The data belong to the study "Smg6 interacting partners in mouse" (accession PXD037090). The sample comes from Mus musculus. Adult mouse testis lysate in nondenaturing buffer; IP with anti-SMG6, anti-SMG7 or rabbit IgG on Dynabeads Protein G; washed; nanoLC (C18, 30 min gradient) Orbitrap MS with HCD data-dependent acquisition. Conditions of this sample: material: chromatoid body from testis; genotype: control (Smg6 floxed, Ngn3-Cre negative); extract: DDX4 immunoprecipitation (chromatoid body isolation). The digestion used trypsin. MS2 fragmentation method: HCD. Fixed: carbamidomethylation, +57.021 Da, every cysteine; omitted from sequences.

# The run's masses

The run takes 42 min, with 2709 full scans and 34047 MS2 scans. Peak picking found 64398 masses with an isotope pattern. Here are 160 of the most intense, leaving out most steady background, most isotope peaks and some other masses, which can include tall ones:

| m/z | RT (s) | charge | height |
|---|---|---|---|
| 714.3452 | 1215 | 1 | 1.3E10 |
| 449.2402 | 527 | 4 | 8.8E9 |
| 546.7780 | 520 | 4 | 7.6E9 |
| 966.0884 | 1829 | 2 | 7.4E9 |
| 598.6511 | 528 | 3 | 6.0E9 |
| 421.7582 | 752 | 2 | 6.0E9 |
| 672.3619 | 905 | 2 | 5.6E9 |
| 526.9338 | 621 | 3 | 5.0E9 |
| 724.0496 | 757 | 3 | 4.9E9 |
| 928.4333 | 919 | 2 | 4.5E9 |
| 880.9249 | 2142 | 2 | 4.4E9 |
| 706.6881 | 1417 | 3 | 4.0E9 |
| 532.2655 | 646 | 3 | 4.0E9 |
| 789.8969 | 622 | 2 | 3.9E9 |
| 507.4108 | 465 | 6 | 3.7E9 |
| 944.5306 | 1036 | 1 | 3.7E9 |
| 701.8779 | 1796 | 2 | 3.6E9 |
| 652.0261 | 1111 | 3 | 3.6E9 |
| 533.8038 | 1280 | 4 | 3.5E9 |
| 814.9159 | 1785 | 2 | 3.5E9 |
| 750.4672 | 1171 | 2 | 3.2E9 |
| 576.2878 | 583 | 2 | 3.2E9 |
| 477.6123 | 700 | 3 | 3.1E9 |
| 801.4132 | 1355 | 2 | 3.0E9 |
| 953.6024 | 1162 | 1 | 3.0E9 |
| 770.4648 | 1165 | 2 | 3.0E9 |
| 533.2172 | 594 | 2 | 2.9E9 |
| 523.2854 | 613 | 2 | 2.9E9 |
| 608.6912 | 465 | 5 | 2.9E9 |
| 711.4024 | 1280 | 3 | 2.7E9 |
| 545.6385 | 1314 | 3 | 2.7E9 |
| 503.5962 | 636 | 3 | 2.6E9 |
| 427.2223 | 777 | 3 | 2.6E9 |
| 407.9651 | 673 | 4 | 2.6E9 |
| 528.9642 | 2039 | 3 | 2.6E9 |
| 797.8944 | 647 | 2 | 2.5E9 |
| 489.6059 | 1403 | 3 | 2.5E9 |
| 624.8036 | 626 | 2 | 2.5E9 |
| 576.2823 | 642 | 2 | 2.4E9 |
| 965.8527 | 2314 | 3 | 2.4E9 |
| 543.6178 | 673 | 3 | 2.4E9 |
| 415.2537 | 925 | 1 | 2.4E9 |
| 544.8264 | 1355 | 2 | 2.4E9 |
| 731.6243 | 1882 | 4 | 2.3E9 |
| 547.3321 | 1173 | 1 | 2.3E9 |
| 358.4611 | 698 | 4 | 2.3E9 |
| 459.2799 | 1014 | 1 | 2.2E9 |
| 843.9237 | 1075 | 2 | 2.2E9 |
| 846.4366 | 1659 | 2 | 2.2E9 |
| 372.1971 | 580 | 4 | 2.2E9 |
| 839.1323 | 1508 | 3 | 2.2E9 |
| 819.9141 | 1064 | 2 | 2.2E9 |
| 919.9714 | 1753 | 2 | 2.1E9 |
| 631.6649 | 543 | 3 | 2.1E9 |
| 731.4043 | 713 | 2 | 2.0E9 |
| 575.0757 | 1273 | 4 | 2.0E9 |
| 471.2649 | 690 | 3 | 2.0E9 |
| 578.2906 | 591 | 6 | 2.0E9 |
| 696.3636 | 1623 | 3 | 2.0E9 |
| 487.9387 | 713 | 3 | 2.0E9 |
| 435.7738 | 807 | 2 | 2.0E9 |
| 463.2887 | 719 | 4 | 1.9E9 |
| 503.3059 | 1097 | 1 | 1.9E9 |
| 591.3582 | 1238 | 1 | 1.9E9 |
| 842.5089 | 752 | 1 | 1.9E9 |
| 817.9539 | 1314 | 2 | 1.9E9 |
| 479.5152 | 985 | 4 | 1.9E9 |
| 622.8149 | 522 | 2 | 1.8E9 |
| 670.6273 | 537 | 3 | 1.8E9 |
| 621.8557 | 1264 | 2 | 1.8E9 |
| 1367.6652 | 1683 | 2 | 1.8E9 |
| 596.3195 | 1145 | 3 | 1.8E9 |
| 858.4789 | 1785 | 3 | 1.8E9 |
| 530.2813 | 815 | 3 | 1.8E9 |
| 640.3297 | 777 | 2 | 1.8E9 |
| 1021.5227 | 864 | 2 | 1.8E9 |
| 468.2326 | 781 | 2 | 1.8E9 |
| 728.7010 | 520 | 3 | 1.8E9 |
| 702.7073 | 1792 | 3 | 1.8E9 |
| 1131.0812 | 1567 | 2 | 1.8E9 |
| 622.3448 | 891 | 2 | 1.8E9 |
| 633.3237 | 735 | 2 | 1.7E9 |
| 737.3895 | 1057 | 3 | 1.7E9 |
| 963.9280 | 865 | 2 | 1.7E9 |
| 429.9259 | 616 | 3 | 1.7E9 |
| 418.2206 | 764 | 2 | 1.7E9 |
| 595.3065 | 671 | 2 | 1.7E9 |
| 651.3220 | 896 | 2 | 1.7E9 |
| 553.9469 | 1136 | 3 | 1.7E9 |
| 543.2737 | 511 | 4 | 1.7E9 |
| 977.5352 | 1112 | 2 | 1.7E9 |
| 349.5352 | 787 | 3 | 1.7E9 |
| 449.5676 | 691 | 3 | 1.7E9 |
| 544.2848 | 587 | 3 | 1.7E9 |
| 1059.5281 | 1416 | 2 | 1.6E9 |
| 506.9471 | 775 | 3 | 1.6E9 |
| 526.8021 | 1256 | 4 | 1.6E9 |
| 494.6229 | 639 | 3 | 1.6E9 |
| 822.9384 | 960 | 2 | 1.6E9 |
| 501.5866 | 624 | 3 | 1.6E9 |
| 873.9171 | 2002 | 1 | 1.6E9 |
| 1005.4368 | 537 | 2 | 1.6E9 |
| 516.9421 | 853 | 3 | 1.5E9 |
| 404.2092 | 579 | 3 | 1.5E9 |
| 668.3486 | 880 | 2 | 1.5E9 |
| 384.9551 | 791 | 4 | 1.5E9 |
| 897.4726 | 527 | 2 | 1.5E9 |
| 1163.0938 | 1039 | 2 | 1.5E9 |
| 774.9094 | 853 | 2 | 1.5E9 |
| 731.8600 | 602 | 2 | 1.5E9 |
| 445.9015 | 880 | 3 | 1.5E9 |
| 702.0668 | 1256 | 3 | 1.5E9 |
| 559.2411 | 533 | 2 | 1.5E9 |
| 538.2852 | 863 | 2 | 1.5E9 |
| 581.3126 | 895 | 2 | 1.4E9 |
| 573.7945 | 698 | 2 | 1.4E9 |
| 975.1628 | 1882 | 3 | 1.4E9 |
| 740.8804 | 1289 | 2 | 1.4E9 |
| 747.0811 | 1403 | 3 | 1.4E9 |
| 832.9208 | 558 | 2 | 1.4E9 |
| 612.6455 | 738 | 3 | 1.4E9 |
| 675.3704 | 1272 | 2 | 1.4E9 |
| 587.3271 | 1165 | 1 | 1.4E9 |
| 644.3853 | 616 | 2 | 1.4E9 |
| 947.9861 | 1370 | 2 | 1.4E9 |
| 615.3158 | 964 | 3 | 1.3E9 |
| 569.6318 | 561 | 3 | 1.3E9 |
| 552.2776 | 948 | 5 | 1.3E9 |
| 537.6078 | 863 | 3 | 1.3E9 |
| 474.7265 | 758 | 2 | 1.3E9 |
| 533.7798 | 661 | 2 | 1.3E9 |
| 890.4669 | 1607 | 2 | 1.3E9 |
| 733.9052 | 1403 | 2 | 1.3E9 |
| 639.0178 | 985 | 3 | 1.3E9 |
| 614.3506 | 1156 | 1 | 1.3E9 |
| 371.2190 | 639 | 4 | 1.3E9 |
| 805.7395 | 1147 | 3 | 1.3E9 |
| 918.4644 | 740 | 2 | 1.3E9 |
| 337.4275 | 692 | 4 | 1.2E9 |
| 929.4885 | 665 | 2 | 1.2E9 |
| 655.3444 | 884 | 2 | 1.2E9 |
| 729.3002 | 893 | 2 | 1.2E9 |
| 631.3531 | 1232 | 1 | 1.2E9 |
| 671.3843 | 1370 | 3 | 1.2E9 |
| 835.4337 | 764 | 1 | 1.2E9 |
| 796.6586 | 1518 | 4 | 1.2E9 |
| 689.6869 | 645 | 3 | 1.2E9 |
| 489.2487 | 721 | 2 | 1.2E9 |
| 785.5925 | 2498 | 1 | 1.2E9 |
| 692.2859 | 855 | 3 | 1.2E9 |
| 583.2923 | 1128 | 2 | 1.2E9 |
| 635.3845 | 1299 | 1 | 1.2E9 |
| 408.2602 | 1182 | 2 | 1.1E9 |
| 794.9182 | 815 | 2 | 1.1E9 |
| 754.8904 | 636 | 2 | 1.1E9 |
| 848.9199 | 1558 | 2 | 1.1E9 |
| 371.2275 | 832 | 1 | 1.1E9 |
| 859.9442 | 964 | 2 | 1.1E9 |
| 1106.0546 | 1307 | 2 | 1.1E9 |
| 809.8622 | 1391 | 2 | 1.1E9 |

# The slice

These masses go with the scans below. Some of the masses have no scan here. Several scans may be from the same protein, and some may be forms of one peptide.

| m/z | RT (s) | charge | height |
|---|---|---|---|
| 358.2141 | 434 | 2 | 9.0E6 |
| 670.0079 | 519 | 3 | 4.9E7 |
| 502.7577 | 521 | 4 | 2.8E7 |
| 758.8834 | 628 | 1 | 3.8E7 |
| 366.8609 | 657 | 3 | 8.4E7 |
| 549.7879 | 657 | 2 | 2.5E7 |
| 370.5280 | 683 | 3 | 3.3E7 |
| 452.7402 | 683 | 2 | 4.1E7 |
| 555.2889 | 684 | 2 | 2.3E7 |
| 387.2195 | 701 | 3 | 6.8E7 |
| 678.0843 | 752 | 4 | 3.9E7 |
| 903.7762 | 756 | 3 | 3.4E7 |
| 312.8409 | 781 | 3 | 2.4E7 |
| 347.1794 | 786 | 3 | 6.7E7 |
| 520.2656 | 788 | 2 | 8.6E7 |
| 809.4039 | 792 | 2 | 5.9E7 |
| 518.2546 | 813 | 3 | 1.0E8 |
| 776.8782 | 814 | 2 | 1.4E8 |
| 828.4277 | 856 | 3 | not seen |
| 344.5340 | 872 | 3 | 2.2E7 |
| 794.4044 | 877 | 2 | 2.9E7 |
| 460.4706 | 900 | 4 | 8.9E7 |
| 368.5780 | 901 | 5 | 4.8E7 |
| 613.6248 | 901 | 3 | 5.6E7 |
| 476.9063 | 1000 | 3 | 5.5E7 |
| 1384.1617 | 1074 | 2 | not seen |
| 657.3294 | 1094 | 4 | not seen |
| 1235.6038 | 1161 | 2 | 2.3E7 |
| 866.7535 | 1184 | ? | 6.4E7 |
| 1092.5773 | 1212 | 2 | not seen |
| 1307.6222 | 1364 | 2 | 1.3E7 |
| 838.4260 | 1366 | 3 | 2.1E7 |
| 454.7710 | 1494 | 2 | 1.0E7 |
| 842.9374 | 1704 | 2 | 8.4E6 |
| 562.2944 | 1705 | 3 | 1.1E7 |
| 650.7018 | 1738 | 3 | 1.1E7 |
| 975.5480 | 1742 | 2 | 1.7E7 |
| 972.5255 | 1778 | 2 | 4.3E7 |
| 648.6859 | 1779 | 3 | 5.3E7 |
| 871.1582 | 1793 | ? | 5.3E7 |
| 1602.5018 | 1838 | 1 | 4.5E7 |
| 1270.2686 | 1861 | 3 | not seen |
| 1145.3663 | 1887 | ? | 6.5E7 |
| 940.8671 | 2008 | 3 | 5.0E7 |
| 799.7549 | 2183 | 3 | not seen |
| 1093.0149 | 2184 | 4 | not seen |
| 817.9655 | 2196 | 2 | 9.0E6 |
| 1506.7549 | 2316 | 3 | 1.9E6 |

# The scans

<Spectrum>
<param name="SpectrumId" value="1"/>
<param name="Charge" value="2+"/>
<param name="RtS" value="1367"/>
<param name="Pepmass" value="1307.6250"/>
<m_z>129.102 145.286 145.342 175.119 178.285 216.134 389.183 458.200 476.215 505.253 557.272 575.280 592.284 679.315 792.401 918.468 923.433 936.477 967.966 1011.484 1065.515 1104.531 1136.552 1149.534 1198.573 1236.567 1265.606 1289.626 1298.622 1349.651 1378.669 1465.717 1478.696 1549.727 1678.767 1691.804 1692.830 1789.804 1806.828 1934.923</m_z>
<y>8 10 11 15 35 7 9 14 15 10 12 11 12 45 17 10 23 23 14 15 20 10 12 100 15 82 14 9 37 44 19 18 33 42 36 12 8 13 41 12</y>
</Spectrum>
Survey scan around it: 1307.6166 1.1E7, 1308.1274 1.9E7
Fragment matches:
175.12  y1+
216.13  SK internal
389.18  b4-H2O+
476.22  b5-H2O+
505.25  y4+
575.28  b6-H2O+
592.28  y5+
679.32  y6+
792.40  y7+
918.47  b9-H2O+
923.43  y8+
936.48  b9+
967.97  y17++
1011.48  y18++
1065.52  b10+
1104.53  y20++
1136.55  b11+
1149.53  y10+
1198.57  y22++
1236.57  y11+
1265.61  b12+
1298.62  precursor-H2O++
1349.65  y12+
1465.72  b14+
1478.70  y13+
1549.73  y14+
1678.77  y15+
1691.80  b16+
1789.80  y16-NH3+
1806.83  y16+
1934.92  y17+
Interpretation: AFSTSVSKQEAELSPEMISSGSWR (99%)

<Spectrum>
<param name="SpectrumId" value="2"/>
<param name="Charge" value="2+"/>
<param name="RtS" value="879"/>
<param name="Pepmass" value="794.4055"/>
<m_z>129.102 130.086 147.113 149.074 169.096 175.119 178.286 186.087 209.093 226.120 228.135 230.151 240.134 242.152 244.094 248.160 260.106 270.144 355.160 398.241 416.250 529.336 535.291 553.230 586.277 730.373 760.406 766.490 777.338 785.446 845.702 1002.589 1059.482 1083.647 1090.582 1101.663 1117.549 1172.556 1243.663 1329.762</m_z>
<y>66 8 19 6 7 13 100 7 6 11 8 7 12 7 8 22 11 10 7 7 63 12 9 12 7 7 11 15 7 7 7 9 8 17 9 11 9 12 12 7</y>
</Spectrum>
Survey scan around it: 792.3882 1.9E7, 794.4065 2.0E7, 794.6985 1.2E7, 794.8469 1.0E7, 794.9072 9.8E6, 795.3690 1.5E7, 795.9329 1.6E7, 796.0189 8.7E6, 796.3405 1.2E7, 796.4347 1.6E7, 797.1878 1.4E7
Fragment matches:
129.10  y1-H2O+
130.09  y1-NH3+
147.11  y1+
226.12  b2-NH3+
230.15  y2-H2O+
248.16  y2+
270.14  PAT internal
355.16  b3-NH3+
398.24  y4-H2O+
416.25  y4+
529.34  y5+
586.28  b5+
730.37  y13++
760.41  y7+
1059.48  b9+
1117.55  y10+
1172.56  b10+
Interpretation: KNEVDEICALPATK (99%)

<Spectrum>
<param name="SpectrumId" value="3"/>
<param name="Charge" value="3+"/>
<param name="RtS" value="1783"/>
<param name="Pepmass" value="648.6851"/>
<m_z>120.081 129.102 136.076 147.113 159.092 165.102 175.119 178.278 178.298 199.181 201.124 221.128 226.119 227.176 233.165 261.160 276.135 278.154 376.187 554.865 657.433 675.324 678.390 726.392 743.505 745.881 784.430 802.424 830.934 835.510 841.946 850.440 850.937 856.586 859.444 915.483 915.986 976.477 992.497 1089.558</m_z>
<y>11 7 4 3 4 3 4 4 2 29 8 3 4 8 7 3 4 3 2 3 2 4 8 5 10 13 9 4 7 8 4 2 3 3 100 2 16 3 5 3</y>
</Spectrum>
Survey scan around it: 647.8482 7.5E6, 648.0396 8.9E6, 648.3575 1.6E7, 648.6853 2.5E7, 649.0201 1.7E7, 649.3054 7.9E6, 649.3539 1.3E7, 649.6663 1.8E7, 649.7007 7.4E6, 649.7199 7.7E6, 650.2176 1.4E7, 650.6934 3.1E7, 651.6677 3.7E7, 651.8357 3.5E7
Fragment matches:
120.08  immonium F
159.09  immonium W
175.12  y1+
199.18  a2+
227.18  b2+
233.17  FL-CO internal
261.16  FL internal
675.32  y5+
745.88  y13++
802.42  y14++
830.93  y15++
850.44  y16-H2O++
850.94  y16-NH3++
859.44  y16++
915.99  y17++
992.50  y8+
Interpretation: LLGGLGGRLDGFLGQWER (90%)

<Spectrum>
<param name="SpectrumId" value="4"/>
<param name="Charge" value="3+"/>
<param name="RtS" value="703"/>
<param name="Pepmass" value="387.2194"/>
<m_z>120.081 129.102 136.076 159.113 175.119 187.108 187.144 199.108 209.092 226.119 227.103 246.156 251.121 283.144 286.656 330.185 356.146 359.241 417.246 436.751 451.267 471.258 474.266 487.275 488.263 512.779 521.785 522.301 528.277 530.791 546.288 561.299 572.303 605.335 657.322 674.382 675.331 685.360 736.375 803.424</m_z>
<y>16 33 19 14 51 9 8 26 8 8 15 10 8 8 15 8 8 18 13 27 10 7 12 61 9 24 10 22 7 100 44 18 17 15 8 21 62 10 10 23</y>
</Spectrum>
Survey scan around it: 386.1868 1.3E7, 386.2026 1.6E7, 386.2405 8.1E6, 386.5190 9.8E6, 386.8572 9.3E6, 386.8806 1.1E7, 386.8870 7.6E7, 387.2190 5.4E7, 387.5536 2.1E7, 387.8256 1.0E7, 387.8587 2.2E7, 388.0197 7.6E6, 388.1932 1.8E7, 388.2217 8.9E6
Fragment matches:
159.11  a2+
175.12  y1+
187.11  b2+
436.75  y7++
487.28  y8++
521.79  y9-H2O++
528.28  EELR internal
530.79  y9++
685.36  y5-NH3+
Interpretation: VSTGLEELRR (90%)

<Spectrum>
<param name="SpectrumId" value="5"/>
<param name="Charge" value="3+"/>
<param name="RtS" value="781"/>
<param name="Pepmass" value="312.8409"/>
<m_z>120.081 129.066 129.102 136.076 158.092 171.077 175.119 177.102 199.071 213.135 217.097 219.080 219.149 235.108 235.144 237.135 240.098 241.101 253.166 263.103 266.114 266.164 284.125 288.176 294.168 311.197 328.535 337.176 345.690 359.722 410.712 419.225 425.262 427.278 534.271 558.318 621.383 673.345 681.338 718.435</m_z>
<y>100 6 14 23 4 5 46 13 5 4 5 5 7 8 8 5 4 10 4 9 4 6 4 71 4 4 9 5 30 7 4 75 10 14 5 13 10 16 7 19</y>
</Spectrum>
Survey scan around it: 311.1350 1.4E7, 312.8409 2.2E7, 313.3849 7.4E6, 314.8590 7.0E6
Fragment matches:
120.08  immonium F
158.09  y1-NH3+
175.12  y1+
219.15  a2+
235.11  FD-CO internal
263.10  FD internal
288.18  y4++
337.18  y5-NH3++
345.69  y5++
410.71  y6-NH3++
419.23  y6++
427.28  y3-NH3+
558.32  y4-NH3+
673.35  y5-NH3+
Interpretation: VFDMIRR (99%)

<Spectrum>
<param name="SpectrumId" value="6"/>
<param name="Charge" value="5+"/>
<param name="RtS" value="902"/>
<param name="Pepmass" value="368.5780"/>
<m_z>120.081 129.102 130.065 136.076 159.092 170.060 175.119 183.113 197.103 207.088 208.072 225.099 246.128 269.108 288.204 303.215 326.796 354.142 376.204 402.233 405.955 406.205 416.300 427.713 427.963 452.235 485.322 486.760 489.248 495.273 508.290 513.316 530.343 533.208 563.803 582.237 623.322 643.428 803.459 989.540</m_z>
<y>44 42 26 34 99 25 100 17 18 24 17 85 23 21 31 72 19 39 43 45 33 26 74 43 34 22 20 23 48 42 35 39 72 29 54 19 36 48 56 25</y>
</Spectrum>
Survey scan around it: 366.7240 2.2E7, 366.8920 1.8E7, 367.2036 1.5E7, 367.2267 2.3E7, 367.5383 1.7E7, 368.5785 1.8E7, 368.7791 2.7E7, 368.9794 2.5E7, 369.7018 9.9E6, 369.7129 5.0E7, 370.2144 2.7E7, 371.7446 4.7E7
Fragment matches:
159.09  immonium W
175.12  y1+
197.10  SH-CO internal
207.09  SH-H2O internal
225.10  SH internal
269.11  MH internal
303.22  y2+
354.14  SHE internal
376.20  y8+++
402.23  y6++
416.30  y3+
452.24  y10+++
486.76  y7-NH3++
495.27  y7++
513.32  y4-NH3+
530.34  y4+
563.80  y8++
582.24  b5+
643.43  y5+
803.46  y6+
989.54  y7+
Interpretation: MSHEPMHWCLNLKR (99%)

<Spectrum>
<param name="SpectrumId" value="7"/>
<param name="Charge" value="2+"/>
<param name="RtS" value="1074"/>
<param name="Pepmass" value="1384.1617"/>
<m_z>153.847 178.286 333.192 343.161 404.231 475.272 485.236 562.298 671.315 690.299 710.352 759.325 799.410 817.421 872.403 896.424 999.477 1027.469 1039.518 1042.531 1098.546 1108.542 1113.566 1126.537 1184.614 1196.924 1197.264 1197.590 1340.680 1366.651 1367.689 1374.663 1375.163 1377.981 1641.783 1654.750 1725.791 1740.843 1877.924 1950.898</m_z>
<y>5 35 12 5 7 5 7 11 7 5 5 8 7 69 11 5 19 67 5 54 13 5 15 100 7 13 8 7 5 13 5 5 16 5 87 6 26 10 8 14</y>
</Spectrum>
Fragment matches:
333.19  y2+
343.16  b4-H2O+
404.23  y3+
475.27  y4+
485.24  PGTSAA internal
562.30  y5+
690.30  b7+
759.33  b8-H2O+
799.41  y8-H2O+
817.42  y8+
872.40  b9-H2O+
999.48  a10+
1027.47  b10+
1039.52  y21++
1042.53  y10+
1098.55  a11+
1113.57  y11+
1126.54  b11+
1184.61  y12+
1375.16  precursor-H2O++
1641.78  y17+
1654.75  b17+
1725.79  b18+
1740.84  y18+
1877.92  y19+
1950.90  b20+
Interpretation: SSSVEEASLHVPSGSEAAPQPGTSAAWK (90%)

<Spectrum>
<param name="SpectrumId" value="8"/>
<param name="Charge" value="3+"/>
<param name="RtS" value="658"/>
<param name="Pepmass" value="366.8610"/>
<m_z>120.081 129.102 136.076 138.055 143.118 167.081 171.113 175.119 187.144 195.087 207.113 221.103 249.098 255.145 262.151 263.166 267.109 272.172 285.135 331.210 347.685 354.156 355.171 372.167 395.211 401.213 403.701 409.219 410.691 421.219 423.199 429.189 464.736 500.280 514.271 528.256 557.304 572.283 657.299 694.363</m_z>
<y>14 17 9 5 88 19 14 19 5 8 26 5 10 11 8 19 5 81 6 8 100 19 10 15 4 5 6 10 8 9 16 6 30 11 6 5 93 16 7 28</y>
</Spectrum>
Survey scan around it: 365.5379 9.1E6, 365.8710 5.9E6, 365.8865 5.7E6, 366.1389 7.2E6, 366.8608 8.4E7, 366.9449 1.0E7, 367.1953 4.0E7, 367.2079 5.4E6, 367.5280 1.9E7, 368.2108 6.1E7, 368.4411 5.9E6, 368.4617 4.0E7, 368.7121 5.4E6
Fragment matches:
120.08  immonium F
143.12  a2+
171.11  b2+
175.12  y1+
195.09  HG internal
255.15  y2-NH3+
272.17  y2+
285.14  FH internal
347.69  y6++
354.16  SFH-H2O internal
372.17  SFH internal
401.21  y3+
421.22  y7++
423.20  HGVE internal
429.19  SFHG internal
464.74  y8++
500.28  y4+
514.27  y9++
557.30  y5+
694.36  y6+
Interpretation: AVSFHGVEPR (99%)

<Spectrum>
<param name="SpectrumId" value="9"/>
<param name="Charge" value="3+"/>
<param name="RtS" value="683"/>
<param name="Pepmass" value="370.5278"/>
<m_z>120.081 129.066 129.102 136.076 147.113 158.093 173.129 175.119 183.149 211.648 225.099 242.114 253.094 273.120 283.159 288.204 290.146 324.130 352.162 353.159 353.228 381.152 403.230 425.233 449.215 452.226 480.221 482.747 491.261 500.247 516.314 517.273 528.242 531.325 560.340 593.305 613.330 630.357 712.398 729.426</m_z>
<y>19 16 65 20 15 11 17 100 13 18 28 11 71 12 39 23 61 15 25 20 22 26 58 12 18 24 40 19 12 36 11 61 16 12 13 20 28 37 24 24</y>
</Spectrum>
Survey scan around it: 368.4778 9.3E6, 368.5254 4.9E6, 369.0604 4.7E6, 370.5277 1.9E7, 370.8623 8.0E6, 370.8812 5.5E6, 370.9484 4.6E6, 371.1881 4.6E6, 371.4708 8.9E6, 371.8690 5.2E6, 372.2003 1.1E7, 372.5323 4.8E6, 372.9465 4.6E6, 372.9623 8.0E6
Fragment matches:
129.07  b2+
158.09  y1-NH3+
175.12  y1+
225.10  DH-CO internal
253.09  DH internal
273.12  y2-NH3+
290.15  y2+
324.13  ADH internal
352.16  DHV internal
353.16  a4+
381.15  b4+
403.23  y3+
425.23  y7-NH3++
452.23  a5+
480.22  b5+
482.75  y8-NH3++
491.26  y8++
500.25  y4-NH3+
517.27  y4+
593.31  b6+
613.33  y5-NH3+
630.36  y5+
712.40  y6-NH3+
729.43  y6+
Interpretation: GADHVLNLDR (99%)

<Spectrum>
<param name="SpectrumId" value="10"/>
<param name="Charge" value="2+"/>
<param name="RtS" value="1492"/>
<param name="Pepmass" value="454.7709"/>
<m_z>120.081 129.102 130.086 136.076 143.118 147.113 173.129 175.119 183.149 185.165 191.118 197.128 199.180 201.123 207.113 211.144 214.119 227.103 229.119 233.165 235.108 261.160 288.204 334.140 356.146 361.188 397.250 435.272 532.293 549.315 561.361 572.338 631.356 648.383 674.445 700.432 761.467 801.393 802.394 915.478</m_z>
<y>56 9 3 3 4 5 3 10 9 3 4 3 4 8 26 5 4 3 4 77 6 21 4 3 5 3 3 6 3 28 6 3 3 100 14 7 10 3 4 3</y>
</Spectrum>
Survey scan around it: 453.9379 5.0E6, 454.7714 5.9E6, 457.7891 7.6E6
Fragment matches:
120.08  immonium F
175.12  y1+
214.12  VN internal
233.17  a2+
261.16  b2+
288.20  y2+
361.19  VNF internal
435.27  y3+
532.29  y4-NH3+
549.32  y4+
631.36  y5-NH3+
648.38  y5+
761.47  y6+
Interpretation: FIVNFLR (99%)

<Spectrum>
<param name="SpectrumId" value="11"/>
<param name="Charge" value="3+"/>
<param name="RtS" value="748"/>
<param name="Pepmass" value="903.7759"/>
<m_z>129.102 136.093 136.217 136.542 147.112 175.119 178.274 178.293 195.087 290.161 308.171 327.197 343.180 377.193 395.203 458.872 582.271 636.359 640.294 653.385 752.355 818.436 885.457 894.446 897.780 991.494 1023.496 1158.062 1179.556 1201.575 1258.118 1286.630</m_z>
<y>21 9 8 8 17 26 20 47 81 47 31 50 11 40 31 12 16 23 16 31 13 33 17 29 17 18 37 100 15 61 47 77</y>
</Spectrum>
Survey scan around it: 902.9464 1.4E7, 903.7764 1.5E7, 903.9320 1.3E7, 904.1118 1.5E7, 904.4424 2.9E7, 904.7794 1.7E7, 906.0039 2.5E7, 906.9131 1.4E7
Fragment matches:
175.12  y1+
195.09  b2+
290.16  b3-H2O+
308.17  b3+
327.20  y5++
377.19  b4-H2O+
395.20  b4+
636.36  y5-NH3+
653.39  y5+
894.45  y7-NH3+
897.78  precursor-H2O+++
991.49  y8-NH3+
1023.50  y19++
1158.06  y22++
1201.58  y23++
1258.12  y24++
1286.63  y25++
Interpretation: HGLSPATPIQGCSGPPGSPEEPPRQR (90%)

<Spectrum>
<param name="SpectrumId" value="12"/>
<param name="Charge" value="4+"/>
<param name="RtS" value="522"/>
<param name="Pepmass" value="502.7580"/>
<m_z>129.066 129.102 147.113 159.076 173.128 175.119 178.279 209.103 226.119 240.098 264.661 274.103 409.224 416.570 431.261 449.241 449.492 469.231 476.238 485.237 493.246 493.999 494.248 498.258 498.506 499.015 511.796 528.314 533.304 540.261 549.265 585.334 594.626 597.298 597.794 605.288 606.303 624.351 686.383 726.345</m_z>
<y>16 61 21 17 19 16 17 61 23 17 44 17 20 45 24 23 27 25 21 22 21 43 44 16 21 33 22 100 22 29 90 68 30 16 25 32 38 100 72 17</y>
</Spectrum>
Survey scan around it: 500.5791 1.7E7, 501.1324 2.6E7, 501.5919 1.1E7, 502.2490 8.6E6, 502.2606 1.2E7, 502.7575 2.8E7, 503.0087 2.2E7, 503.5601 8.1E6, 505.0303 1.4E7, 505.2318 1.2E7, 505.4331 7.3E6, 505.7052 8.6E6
Fragment matches:
129.07  AG internal
129.10  y1-H2O+
147.11  y1+
159.08  TG internal
209.10  b2+
226.12  PQ internal
264.66  y6++
409.22  b4+
431.26  y5+
485.24  b9++
498.26  precursor-H2O++++
498.51  precursor-NH3++++
528.31  y6+
540.26  b11-H2O++
549.27  b11++
585.33  y7+
597.30  b6+
597.79  b12++
686.38  y8+
726.35  b7+
Interpretation: AHSITSEKDAGPQTGPGAGVK (99%)

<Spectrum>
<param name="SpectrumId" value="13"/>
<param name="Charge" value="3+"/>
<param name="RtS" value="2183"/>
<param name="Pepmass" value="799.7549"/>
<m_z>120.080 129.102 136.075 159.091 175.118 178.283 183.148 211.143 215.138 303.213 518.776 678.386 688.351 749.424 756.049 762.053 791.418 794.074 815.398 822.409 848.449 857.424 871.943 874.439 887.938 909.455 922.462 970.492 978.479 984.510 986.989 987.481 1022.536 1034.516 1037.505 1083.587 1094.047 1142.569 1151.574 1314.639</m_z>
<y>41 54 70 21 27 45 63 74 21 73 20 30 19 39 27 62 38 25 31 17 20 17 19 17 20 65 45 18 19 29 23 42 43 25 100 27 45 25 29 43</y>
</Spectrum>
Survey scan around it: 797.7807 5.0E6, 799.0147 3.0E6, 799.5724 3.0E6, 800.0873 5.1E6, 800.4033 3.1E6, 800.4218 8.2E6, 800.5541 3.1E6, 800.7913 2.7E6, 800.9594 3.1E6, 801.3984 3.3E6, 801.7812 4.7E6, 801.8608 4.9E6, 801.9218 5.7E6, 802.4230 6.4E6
Fragment matches:
120.08  immonium F
136.08  immonium Y
175.12  y1+
183.15  a2+
211.14  b2+
215.14  LT internal
303.21  y2+
678.39  y5+
749.42  y6+
762.05  y19+++
794.07  precursor-NH3+++
815.40  y13++
871.94  y14++
909.46  y7+
922.46  y15++
978.48  y16-NH3++
984.51  b9+
986.99  y16++
1022.54  y8+
1037.51  y17++
1083.59  b10+
1094.05  y18++
1142.57  y19++
1151.57  y9+
1314.64  y10+
Interpretation: LPLTETISEVYELCAFLDKR (90%)

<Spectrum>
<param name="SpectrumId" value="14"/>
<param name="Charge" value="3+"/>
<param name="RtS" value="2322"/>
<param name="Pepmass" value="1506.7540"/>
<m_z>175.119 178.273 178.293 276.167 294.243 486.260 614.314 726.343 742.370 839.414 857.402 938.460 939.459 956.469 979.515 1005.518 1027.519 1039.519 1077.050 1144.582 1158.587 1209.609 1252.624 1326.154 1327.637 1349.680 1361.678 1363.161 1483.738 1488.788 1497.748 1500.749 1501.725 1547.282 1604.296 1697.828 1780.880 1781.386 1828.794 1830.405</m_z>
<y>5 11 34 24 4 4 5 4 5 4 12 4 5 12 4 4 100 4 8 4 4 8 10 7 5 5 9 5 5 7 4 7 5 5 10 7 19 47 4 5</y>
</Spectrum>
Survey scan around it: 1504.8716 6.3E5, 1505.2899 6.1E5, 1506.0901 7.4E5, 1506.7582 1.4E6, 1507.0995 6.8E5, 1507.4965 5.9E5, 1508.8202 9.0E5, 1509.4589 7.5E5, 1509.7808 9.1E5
Fragment matches: -
Interpretation: no reliable match

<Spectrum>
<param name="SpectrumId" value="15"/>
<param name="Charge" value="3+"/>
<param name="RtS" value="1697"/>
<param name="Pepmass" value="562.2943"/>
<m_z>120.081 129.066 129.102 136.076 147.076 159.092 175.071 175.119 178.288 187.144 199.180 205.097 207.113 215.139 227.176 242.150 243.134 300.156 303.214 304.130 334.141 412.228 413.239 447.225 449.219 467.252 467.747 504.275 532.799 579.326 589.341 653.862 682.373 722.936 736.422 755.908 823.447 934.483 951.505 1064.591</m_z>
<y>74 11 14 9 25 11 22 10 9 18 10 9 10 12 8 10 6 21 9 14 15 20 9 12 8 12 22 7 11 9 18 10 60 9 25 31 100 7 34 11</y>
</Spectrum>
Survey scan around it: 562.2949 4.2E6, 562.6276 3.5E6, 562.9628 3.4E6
Fragment matches:
120.08  immonium F
147.08  a2+
175.07  b2+
175.12  y1+
199.18  LI-CO internal
205.10  FG internal
215.14  EL-CO internal
227.18  LI internal
242.15  IQ internal
243.13  EL internal
300.16  GEL internal
303.21  y2+
304.13  b3-H2O+
334.14  FGE internal
412.23  y6++
413.24  GELI internal
447.23  FGEL internal
467.25  y7-H2O++
467.75  y7-NH3++
504.28  y12+++
532.80  y8++
579.33  y4+
589.34  y9++
653.86  y10++
682.37  y11++
755.91  y12++
823.45  y6+
934.48  y7-NH3+
951.51  y7+
1064.59  y8+
Interpretation: SSFGELIQPFFEKR (99%)

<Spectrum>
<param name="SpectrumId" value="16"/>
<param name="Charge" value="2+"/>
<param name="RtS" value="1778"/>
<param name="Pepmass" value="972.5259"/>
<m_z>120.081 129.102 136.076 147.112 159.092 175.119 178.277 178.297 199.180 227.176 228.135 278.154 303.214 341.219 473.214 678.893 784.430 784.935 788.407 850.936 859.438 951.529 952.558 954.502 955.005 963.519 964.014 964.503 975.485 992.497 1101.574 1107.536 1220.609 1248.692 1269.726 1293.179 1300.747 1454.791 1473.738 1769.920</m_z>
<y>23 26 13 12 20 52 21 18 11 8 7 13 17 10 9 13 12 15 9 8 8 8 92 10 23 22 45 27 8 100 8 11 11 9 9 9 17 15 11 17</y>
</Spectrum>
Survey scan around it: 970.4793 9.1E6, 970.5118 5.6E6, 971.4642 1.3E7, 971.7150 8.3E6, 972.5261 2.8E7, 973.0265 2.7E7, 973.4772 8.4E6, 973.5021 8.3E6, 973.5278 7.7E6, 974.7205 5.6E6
Same neutral mass as scan 3, in a different charge state and at about the same time. Recurring here: that scan's b2+, y1+, y8+ and y16++.
Fragment matches:
120.08  immonium F
159.09  immonium W
175.12  y1+
199.18  a2+
227.18  b2+
228.14  LGG internal
341.22  b4+
473.21  y3-NH3+
788.41  y6+
850.94  y16-NH3++
859.44  y16++
952.56  b10+
963.52  precursor-H2O++
964.01  precursor-NH3++
992.50  y8+
1107.54  y9+
1220.61  y10+
1269.73  b13+
1473.74  y13-NH3+
1769.92  b17+
Interpretation: LLGGLGGRLDGFLGQWER (99%)

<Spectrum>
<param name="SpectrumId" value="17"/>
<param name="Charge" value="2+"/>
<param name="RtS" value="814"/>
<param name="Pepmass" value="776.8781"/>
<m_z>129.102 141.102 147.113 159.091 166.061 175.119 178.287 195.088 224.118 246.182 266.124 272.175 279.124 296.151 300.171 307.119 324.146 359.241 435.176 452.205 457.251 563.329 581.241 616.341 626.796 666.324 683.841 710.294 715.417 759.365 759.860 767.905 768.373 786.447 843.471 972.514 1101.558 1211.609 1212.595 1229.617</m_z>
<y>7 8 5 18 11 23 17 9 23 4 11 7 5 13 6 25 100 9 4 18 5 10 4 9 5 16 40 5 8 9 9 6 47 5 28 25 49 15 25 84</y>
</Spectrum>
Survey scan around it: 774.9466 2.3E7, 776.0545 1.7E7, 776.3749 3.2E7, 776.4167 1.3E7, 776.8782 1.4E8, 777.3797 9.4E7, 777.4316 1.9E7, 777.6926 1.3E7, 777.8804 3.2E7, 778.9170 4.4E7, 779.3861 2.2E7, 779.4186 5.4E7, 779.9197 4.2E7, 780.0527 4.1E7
Fragment matches:
159.09  immonium W
175.12  y1+
266.12  HQ internal
296.15  a2+
324.15  b2+
359.24  y3+
435.18  b3-NH3+
452.21  b3+
616.34  y5+
683.84  y12++
710.29  b5+
715.42  y6+
768.37  precursor-NH3++
786.45  y7+
843.47  y8+
972.51  y9+
1101.56  y10+
1211.61  y11-H2O+
1212.60  y11-NH3+
1229.62  y11+
Interpretation: WHQEEGAVQEALR (99%)

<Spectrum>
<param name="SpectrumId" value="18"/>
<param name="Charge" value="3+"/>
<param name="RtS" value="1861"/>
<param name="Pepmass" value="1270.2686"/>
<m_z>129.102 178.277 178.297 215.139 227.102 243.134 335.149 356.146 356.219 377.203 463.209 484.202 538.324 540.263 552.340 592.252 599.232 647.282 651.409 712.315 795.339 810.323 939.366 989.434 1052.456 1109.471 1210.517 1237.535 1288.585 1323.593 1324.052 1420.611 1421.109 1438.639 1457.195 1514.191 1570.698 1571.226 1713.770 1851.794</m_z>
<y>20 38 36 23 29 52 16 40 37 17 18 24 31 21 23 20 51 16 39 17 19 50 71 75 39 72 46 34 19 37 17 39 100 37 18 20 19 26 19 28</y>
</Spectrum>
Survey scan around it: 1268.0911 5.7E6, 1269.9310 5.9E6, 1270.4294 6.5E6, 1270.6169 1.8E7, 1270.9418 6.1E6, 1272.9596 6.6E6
Fragment matches:
129.10  y1-H2O+
215.14  a2+
243.13  b2+
356.22  b3+
377.20  y3+
540.26  y4+
552.34  b5-H2O+
647.28  PPHEAD internal
651.41  b6-H2O+
1052.46  y8+
1237.54  y10+
1324.05  y23++
1421.11  y25++
1570.70  y28++
1851.79  y16+
Interpretation: ELILTVLSVPPHEADN[Deamidated]LDPSDDSLGQSFYDYTEK (75%)

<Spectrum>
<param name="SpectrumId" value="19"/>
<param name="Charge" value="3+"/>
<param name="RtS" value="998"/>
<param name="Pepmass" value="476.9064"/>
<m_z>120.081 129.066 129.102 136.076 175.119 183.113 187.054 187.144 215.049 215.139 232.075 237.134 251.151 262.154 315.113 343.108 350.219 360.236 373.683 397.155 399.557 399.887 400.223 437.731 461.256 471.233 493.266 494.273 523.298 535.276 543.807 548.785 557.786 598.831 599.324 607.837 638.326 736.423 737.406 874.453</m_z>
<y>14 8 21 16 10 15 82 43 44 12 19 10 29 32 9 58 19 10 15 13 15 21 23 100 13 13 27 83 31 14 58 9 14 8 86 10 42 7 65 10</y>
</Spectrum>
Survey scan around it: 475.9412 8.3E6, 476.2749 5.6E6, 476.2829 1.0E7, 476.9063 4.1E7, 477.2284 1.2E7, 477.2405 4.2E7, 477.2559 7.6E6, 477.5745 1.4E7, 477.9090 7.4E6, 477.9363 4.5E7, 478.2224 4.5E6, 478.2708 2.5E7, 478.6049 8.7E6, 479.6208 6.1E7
Fragment matches:
175.12  y1+
262.15  y2+
471.23  precursor-NH3+++
599.32  y5+
Interpretation: QEITDKDHTVSR (25%)

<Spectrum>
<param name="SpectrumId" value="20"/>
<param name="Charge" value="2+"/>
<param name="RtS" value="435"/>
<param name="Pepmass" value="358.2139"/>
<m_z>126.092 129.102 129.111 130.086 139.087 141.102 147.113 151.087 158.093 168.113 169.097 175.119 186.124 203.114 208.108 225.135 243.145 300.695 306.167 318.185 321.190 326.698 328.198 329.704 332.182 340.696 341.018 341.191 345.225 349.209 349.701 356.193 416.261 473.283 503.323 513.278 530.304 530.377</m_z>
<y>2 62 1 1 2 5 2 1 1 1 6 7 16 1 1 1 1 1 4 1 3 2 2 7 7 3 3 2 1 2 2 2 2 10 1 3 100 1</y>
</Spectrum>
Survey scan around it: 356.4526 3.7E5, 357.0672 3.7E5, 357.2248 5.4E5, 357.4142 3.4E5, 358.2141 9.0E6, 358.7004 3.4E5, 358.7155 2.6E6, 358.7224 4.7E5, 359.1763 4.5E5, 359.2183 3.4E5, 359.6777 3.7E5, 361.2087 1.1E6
Fragment matches:
158.09  y1-NH3+
175.12  y1+
349.21  precursor-H2O++
349.70  precursor-NH3++
Interpretation: KANLGGR (50%); KNALGGR (10%)

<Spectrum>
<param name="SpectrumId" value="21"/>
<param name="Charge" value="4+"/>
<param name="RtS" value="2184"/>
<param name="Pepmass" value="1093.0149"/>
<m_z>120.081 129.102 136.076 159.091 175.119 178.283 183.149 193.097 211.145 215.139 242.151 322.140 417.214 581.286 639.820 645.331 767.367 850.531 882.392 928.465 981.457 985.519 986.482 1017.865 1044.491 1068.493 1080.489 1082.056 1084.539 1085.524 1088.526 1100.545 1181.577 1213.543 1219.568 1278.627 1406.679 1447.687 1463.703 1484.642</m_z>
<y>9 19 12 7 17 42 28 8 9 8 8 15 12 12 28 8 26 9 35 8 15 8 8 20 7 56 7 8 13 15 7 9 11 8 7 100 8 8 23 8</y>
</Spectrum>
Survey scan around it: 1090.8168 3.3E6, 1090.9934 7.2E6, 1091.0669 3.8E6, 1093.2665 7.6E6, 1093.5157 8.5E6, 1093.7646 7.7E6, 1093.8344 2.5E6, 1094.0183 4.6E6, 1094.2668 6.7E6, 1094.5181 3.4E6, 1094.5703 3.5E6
Fragment matches:
120.08  immonium F
136.08  immonium Y
159.09  immonium W
175.12  y1+
183.15  PI-CO internal
193.10  a2+
211.15  PI internal
215.14  TL internal
322.14  b3+
417.21  b4-H2O+
581.29  y4+
639.82  y10++
645.33  b6-H2O+
767.37  y5+
882.39  y6+
981.46  y7+
1068.49  y8+
1181.58  y9+
1278.63  y10+
1406.68  y11+
1463.70  y12+
Interpretation: GYTLVEYETYKEAQAAMEGLNGQDLMGQPISVDWCFVR (90%)

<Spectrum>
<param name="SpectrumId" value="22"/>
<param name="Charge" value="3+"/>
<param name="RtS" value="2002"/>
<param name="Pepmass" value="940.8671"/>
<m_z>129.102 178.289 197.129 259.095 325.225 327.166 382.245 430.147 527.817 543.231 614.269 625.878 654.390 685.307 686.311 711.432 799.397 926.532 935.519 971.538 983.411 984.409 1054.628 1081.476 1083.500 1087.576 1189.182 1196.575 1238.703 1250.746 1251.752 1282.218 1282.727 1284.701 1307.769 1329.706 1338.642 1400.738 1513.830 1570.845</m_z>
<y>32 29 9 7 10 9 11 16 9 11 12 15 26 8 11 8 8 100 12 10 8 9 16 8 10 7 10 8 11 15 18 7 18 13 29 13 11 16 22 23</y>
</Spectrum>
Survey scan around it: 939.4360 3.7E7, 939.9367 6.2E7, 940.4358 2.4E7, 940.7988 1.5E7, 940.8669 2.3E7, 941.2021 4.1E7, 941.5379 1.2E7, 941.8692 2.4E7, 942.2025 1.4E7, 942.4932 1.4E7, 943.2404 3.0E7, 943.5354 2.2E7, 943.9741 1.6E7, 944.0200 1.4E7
Fragment matches:
197.13  PV internal
259.10  EE internal
325.23  PVK internal
327.17  b4-H2O+
382.25  GPVK internal
527.82  y9++
625.88  y11++
654.39  y12++
926.53  y8+
1054.63  y9+
1087.58  b11+
1189.18  y22++
1238.70  b24++
1250.75  y11+
1251.75  y11+ iso1
1282.22  y24++
1282.73  y24++ iso1
1307.77  y12+
1329.71  b13+
1400.74  b14+
1513.83  b15+
1570.85  b16+
Interpretation: SAVSVASLRSELEALGPVKPILEELGR (90%)

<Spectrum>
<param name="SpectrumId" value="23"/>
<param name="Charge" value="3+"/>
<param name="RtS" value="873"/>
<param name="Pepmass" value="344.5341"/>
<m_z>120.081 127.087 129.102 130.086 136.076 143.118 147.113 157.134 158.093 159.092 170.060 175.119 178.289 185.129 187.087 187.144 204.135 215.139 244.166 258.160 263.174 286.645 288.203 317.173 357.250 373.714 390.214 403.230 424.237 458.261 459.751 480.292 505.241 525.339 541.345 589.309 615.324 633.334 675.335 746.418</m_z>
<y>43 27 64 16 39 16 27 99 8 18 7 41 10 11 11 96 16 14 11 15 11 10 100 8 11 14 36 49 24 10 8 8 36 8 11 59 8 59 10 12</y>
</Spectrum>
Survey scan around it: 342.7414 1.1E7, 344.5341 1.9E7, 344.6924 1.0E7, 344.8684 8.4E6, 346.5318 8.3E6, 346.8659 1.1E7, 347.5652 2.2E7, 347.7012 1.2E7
Fragment matches:
129.10  y1-H2O+
130.09  y1-NH3+
147.11  y1+
157.13  a2+
159.09  immonium W
185.13  b2+
204.14  y2+
317.17  y5++
373.71  y6++
390.21  y3+
424.24  y7++
458.26  TLKD internal
505.24  y4+
615.32  y5-H2O+
633.33  y5+
746.42  y6+
Interpretation: AITLKDWGK (99%)

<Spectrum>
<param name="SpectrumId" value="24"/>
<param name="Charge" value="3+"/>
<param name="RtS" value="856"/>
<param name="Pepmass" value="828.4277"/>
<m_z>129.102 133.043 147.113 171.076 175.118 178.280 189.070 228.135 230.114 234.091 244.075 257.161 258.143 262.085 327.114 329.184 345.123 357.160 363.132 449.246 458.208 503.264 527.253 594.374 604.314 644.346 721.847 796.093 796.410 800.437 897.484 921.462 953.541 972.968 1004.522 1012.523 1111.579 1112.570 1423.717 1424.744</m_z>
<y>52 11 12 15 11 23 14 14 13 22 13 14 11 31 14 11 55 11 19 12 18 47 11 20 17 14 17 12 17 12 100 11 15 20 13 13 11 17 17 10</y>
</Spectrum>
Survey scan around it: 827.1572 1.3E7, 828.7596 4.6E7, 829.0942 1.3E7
Fragment matches:
129.10  y1-H2O+
133.04  a1+
147.11  y1+
228.14  IN internal
230.11  TQ internal
234.09  a2+
244.08  b2-H2O+
257.16  y2-H2O+
258.14  y2-NH3+
262.09  b2+
329.18  TIN internal
345.12  b3-H2O+
357.16  PMQ internal
363.13  b3+
449.25  y8++
458.21  b4-H2O+
503.26  y4+
604.31  y5+
800.44  y7+
897.48  y8+
1004.52  y18++
1012.52  y9+
1111.58  y20++
1423.72  y13+
Interpretation: CTTINLTQKPDAKDPPVTPMQK (90%)

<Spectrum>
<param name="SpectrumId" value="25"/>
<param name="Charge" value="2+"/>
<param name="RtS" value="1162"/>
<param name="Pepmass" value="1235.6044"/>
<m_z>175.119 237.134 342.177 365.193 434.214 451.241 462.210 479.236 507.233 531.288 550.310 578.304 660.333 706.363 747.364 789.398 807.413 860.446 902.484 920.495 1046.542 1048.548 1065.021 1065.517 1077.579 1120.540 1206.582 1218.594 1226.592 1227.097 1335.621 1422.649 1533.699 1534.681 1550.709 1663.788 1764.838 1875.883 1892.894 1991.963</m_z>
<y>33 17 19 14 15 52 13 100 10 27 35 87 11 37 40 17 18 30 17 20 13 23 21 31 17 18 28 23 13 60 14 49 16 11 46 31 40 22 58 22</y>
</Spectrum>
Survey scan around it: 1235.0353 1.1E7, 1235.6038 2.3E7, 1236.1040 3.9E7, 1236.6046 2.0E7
Fragment matches:
175.12  y1+
237.13  HV internal
342.18  b3+
365.19  QHV internal
451.24  a4+
462.21  b4-NH3+
479.24  b4+
531.29  y4+
550.31  a5+
578.30  b5+
660.33  y5+
706.36  b6+
747.36  y6+
789.40  b7-H2O+
807.41  b7+
860.45  y7+
902.48  b8-H2O+
920.50  b8+
1046.54  y9+
1048.55  b9+
1065.02  y18++
1065.52  y18++ iso1
1120.54  y19-NH3++
1206.58  y10+
1226.59  precursor-H2O++
1227.10  precursor-NH3++
1335.62  y11+
1422.65  y12+
1533.70  y13-NH3+
1550.71  y13+
1663.79  y14+
1764.84  y15+
1875.88  y16-NH3+
1892.89  y16+
1991.96  y17+
Interpretation: VNQHVQTLQSECSVLSENLER (99%)

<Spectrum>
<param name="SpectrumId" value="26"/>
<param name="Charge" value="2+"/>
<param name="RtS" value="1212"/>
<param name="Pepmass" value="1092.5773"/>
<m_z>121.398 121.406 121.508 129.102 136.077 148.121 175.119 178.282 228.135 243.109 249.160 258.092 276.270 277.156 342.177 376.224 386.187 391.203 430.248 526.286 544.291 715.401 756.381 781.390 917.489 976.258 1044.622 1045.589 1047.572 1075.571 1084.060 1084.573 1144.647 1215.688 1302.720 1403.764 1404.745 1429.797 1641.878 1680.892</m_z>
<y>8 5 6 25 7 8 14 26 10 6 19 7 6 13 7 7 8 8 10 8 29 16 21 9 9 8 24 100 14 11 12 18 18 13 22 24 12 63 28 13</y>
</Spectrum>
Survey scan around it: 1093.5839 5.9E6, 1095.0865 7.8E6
Fragment matches:
129.10  y1-H2O+
136.08  immonium Y
249.16  a2+
277.16  b2+
342.18  VQN internal
376.22  b3+
781.39  b6+
1045.59  y9+
1084.06  precursor-NH3++
1144.65  y10+
1215.69  y11+
1302.72  y12+
1403.76  y13+
1680.89  y15+
Interpretation: LYVQNYTSAVPGTCLTIRK (90%)

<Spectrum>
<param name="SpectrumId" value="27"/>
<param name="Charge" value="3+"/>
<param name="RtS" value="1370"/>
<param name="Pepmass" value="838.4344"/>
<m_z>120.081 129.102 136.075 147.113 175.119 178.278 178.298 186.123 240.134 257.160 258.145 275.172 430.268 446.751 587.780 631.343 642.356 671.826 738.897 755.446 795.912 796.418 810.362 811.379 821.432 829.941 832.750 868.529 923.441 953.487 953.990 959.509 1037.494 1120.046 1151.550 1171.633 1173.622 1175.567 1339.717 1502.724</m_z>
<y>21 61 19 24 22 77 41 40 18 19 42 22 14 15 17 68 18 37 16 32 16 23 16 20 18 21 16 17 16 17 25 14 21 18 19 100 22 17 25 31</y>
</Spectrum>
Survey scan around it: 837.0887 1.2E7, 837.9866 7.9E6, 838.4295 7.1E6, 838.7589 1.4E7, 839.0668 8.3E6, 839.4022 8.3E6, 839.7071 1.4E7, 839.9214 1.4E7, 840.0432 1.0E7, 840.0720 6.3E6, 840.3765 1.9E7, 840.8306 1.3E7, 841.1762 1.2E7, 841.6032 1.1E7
Fragment matches: -
Interpretation: no peptide assigned

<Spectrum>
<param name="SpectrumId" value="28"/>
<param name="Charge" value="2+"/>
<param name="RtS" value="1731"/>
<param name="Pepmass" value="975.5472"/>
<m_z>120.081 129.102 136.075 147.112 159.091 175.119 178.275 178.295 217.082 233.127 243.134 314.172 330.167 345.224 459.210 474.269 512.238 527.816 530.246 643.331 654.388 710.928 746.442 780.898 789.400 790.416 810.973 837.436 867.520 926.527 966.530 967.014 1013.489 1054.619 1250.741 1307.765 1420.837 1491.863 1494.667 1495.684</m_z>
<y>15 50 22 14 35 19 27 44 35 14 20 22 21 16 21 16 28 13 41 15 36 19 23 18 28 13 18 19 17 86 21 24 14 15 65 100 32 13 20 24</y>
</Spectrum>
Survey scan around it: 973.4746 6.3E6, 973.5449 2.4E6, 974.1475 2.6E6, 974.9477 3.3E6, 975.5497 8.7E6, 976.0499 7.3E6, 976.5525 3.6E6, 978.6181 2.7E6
Against scan 22, the neutral mass is about 870.50 Da lighter. The peaks in common include that scan's y8+, y9+, y9++, y11+, y12+ and y12++. Shifted by that mass: scan 22's b11+ to 217.08 (b2+ here), b13+ to 459.21 (b4+ here), b14+ to 530.25 (b5+ here), b15+ to 643.33 (b6+ here).
Fragment matches:
175.12  y1+
217.08  b2+
243.13  EL internal
314.17  LEA internal
330.17  b3+
345.22  y3+
459.21  b4+
474.27  y4+
512.24  b5-H2O+
527.82  y9++
530.25  b5+
643.33  b6+
654.39  y12++
710.93  y13++
746.44  y14++
810.97  y15++
867.52  y16++
926.53  y8+
966.53  precursor-H2O++
1054.62  y9+
1250.74  y11+
1307.77  y12+
1420.84  y13+
1491.86  y14+
Interpretation: SELEALGPVKPILEELGR (99%)

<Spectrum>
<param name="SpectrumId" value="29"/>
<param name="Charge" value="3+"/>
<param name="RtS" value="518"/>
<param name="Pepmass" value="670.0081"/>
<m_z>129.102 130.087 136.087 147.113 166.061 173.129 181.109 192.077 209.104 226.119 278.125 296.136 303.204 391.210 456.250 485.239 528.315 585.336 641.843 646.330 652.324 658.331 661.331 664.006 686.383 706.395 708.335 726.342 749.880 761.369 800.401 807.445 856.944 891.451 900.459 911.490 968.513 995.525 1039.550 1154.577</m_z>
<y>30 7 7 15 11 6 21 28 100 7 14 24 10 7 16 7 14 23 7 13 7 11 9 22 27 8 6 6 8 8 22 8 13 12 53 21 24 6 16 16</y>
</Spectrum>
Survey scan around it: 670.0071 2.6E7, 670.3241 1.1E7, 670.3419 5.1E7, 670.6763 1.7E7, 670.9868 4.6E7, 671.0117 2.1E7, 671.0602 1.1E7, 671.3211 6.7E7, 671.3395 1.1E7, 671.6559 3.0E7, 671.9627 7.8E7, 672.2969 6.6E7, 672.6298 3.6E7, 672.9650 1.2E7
The same neutral mass as scan 12, at another charge and at about the same time. Recurring here: scan 12's b2+, b7+, b9++, y1+, y6+, y7+ and y8+.
Fragment matches:
129.10  y1-H2O+
130.09  y1-NH3+
147.11  y1+
181.11  a2+
209.10  b2+
226.12  PQ internal
278.13  b3-H2O+
296.14  b3+
303.20  y3+
391.21  b4-H2O+
456.25  y10++
485.24  b9++
528.32  y6+
585.34  y7+
641.84  y14++
646.33  y20+++
664.01  precursor-H2O+++
686.38  y8+
708.34  b7-H2O+
726.34  b7+
749.88  y16++
800.40  y17++
856.94  y18++
891.45  y19-H2O++
900.46  y19++
911.49  y10+
968.51  y11+
1039.55  y12+
1154.58  y13+
Interpretation: AHSITSEKDAGPQTGPGAGVK (99%)

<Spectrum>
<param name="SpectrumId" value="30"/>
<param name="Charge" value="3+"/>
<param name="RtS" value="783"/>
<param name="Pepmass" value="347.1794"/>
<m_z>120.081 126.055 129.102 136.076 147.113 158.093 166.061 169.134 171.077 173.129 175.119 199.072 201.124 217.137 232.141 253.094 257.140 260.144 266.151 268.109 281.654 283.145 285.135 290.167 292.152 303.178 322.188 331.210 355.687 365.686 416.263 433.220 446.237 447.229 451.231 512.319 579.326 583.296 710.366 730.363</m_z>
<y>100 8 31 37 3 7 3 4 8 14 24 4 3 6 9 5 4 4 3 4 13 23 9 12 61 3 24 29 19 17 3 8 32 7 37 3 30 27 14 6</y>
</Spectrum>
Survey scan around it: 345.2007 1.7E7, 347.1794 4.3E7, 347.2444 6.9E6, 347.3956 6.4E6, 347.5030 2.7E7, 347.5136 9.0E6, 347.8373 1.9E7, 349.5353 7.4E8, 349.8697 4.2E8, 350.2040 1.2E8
Fragment matches:
120.08  immonium F
158.09  y1-NH3+
173.13  SI-CO internal
175.12  y1+
199.07  b2-H2O+
201.12  SI internal
260.14  MK internal
281.65  y4-NH3++
290.17  y4++
322.19  y2+
355.69  y5++
433.22  y3-H2O+
447.23  y7-NH3++
451.23  y3+
579.33  y4+
710.37  y5+
Interpretation: ESIMKEFR (99%)

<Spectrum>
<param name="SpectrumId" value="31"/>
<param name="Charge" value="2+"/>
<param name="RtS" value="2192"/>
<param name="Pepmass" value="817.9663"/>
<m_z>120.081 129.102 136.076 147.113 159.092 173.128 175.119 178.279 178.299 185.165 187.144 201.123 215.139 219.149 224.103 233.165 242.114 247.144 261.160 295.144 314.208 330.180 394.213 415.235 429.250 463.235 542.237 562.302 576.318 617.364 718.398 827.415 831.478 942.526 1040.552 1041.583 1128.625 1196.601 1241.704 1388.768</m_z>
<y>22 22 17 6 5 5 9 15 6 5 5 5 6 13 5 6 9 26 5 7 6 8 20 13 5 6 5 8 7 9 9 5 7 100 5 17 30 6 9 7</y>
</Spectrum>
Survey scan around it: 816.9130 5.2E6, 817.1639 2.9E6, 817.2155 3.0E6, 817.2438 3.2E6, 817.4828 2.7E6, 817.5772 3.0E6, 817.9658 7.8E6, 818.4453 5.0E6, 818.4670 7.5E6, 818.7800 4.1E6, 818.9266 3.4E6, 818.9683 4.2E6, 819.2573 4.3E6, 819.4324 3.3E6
Fragment matches:
120.08  immonium F
173.13  LS-CO internal
175.12  y1+
201.12  LS internal
219.15  a2+
233.17  FL-CO internal
247.14  b2+
261.16  FL internal
295.14  FF internal
314.21  SIL internal
394.21  b3+
576.32  b5-H2O+
617.36  y5+
942.53  y8+
1041.58  y9+
1128.63  y10+
1241.70  y11+
1388.77  y12+
Interpretation: VFFLSVPLDSILER (90%)

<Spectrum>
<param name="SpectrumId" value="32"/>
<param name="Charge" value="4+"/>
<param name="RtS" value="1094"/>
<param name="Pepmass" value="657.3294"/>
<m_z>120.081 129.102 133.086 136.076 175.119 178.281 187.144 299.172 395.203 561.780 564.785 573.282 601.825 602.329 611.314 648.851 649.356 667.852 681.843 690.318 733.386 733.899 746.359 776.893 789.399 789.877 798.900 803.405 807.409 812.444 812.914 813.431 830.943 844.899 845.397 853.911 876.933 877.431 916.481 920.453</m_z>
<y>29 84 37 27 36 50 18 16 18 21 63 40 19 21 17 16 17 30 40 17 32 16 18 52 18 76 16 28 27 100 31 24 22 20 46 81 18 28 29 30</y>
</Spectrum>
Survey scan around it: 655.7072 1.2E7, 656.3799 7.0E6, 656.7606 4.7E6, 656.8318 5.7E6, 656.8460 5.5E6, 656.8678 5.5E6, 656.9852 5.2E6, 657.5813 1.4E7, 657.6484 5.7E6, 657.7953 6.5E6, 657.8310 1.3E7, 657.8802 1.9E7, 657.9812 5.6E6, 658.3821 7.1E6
Fragment matches:
175.12  y1+
395.20  b7-H2O++
601.83  y10++
602.33  y10++ iso1
681.84  y11++
746.36  y12++
789.40  b7-H2O+
789.88  y13++
807.41  b7+
844.90  y14-H2O++
845.40  y14-NH3++
853.91  y14++
Interpretation: VNQHVQTLQSECSVLSENLERR (90%)

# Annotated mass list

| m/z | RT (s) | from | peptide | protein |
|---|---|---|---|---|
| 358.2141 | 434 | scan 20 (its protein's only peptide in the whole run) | KANLGGR (only a guess) | Gdf7, if the peptide is right (rests on one peptide) |
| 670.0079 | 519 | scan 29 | AHSITSEKDAGPQTGPGAGVK | Kctd19 |
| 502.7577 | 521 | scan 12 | AHSITSEKDAGPQTGPGAGVK | Kctd19 |
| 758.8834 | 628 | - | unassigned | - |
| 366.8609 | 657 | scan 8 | AVSFHGVEPR | Tsks |
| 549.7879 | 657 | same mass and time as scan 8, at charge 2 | AVSFHGVEPR | Tsks |
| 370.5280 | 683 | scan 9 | GADHVLNLDR | Tsks |
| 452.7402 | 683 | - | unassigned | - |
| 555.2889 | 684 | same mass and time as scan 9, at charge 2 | GADHVLNLDR | Tsks |
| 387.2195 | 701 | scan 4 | VSTGLEELRR | Tsks |
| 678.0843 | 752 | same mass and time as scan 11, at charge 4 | HGLSPATPIQGCSGPPGSPEEPPRQR | Tsks |
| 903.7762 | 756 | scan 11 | HGLSPATPIQGCSGPPGSPEEPPRQR | Tsks |
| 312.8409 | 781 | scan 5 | VFDMIRR | Eif4a3 |
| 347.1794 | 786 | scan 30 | ESIMKEFR | Eif4a3 |
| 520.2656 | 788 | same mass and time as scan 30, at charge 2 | ESIMKEFR | Eif4a3 |
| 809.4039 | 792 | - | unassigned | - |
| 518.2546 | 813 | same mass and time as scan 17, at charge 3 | WHQEEGAVQEALR | Tsks |
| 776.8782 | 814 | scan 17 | WHQEEGAVQEALR | Tsks |
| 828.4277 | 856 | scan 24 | CTTINLTQKPDAKDPPVTPMQK | Kctd19 |
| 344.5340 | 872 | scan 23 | AITLKDWGK | Kctd19 |
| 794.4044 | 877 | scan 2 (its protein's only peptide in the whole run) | KNEVDEICALPATK | Hcfc2 (rests on one peptide) |
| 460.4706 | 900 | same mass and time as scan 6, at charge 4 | MSHEPMHWCLNLKR | Tsks |
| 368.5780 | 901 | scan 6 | MSHEPMHWCLNLKR | Tsks |
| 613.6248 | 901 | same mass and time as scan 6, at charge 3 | MSHEPMHWCLNLKR | Tsks |
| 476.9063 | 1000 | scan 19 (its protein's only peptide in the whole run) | QEITDKDHTVSR (only a guess) | Rock1, if the peptide is right (rests on one peptide) |
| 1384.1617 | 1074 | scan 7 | SSSVEEASLHVPSGSEAAPQPGTSAAWK | Kctd19 |
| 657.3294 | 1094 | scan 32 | VNQHVQTLQSECSVLSENLERR | Tsks |
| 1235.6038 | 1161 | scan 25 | VNQHVQTLQSECSVLSENLER | Tsks |
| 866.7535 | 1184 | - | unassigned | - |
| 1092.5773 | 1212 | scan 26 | LYVQNYTSAVPGTCLTIRK | Snx27 |
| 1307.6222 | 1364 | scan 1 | AFSTSVSKQEAELSPEMISSGSWR | Farsa |
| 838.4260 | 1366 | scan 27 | unassigned | - |
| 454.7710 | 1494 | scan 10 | FIVNFLR | Kctd19 |
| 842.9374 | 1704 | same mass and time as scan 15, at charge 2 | SSFGELIQPFFEKR | Ak8 |
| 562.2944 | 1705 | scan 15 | SSFGELIQPFFEKR | Ak8 |
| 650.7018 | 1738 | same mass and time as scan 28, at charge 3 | SELEALGPVKPILEELGR | Tsks |
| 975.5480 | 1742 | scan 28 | SELEALGPVKPILEELGR | Tsks |
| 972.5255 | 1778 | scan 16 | LLGGLGGRLDGFLGQWER | Tsks |
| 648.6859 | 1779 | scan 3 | LLGGLGGRLDGFLGQWER | Tsks |
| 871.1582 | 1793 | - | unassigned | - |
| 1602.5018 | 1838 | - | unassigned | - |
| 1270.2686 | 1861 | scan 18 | ELILTVLSVPPHEADN[Deamidated]LDPSDDSLGQSFYDYTEK (uncertain) | Snx27, if the peptide is right |
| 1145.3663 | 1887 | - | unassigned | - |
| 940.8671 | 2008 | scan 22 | SAVSVASLRSELEALGPVKPILEELGR | Tsks |
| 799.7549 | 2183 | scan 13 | LPLTETISEVYELCAFLDKR | Kctd19 |
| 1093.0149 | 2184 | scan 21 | GYTLVEYETYKEAQAAMEGLNGQDLMGQPISVDWCFVR | Rbm8a |
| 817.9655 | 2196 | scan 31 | VFFLSVPLDSILER | Ak8 |
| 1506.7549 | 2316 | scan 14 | unassigned | - |

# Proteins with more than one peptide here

- Scans 3, 4, 6, 8, 9, 11, 16, 17, 22, 25, 28 and 32: 11 peptides of Testis-specific serine kinase substrate (Tsks, O54887). These scans cover residues 52-75, 155-176, 264-289, 316-325, 334-364, 393-419 and 427-436 of its 585 residues.
- Scans 5 and 30: 2 peptides of Eukaryotic initiation factor 4A-III (Eif4a3, Q91VC3). These scans cover residues 167-173 and 317-324 of its 411 residues.
- Scans 7, 10, 12, 13, 23, 24 and 29: 6 peptides of BTB/POZ domain-containing protein KCTD19 (Kctd19, Q562E2). These scans cover residues 213-219, 337-356, 614-635, 661-709 and 726-734 of its 927 residues.
- Scans 15 and 31: 2 peptides of Adenylate kinase 8 (Ak8, Q32M07). These scans cover residues 311-324 and 375-388 of its 479 residues.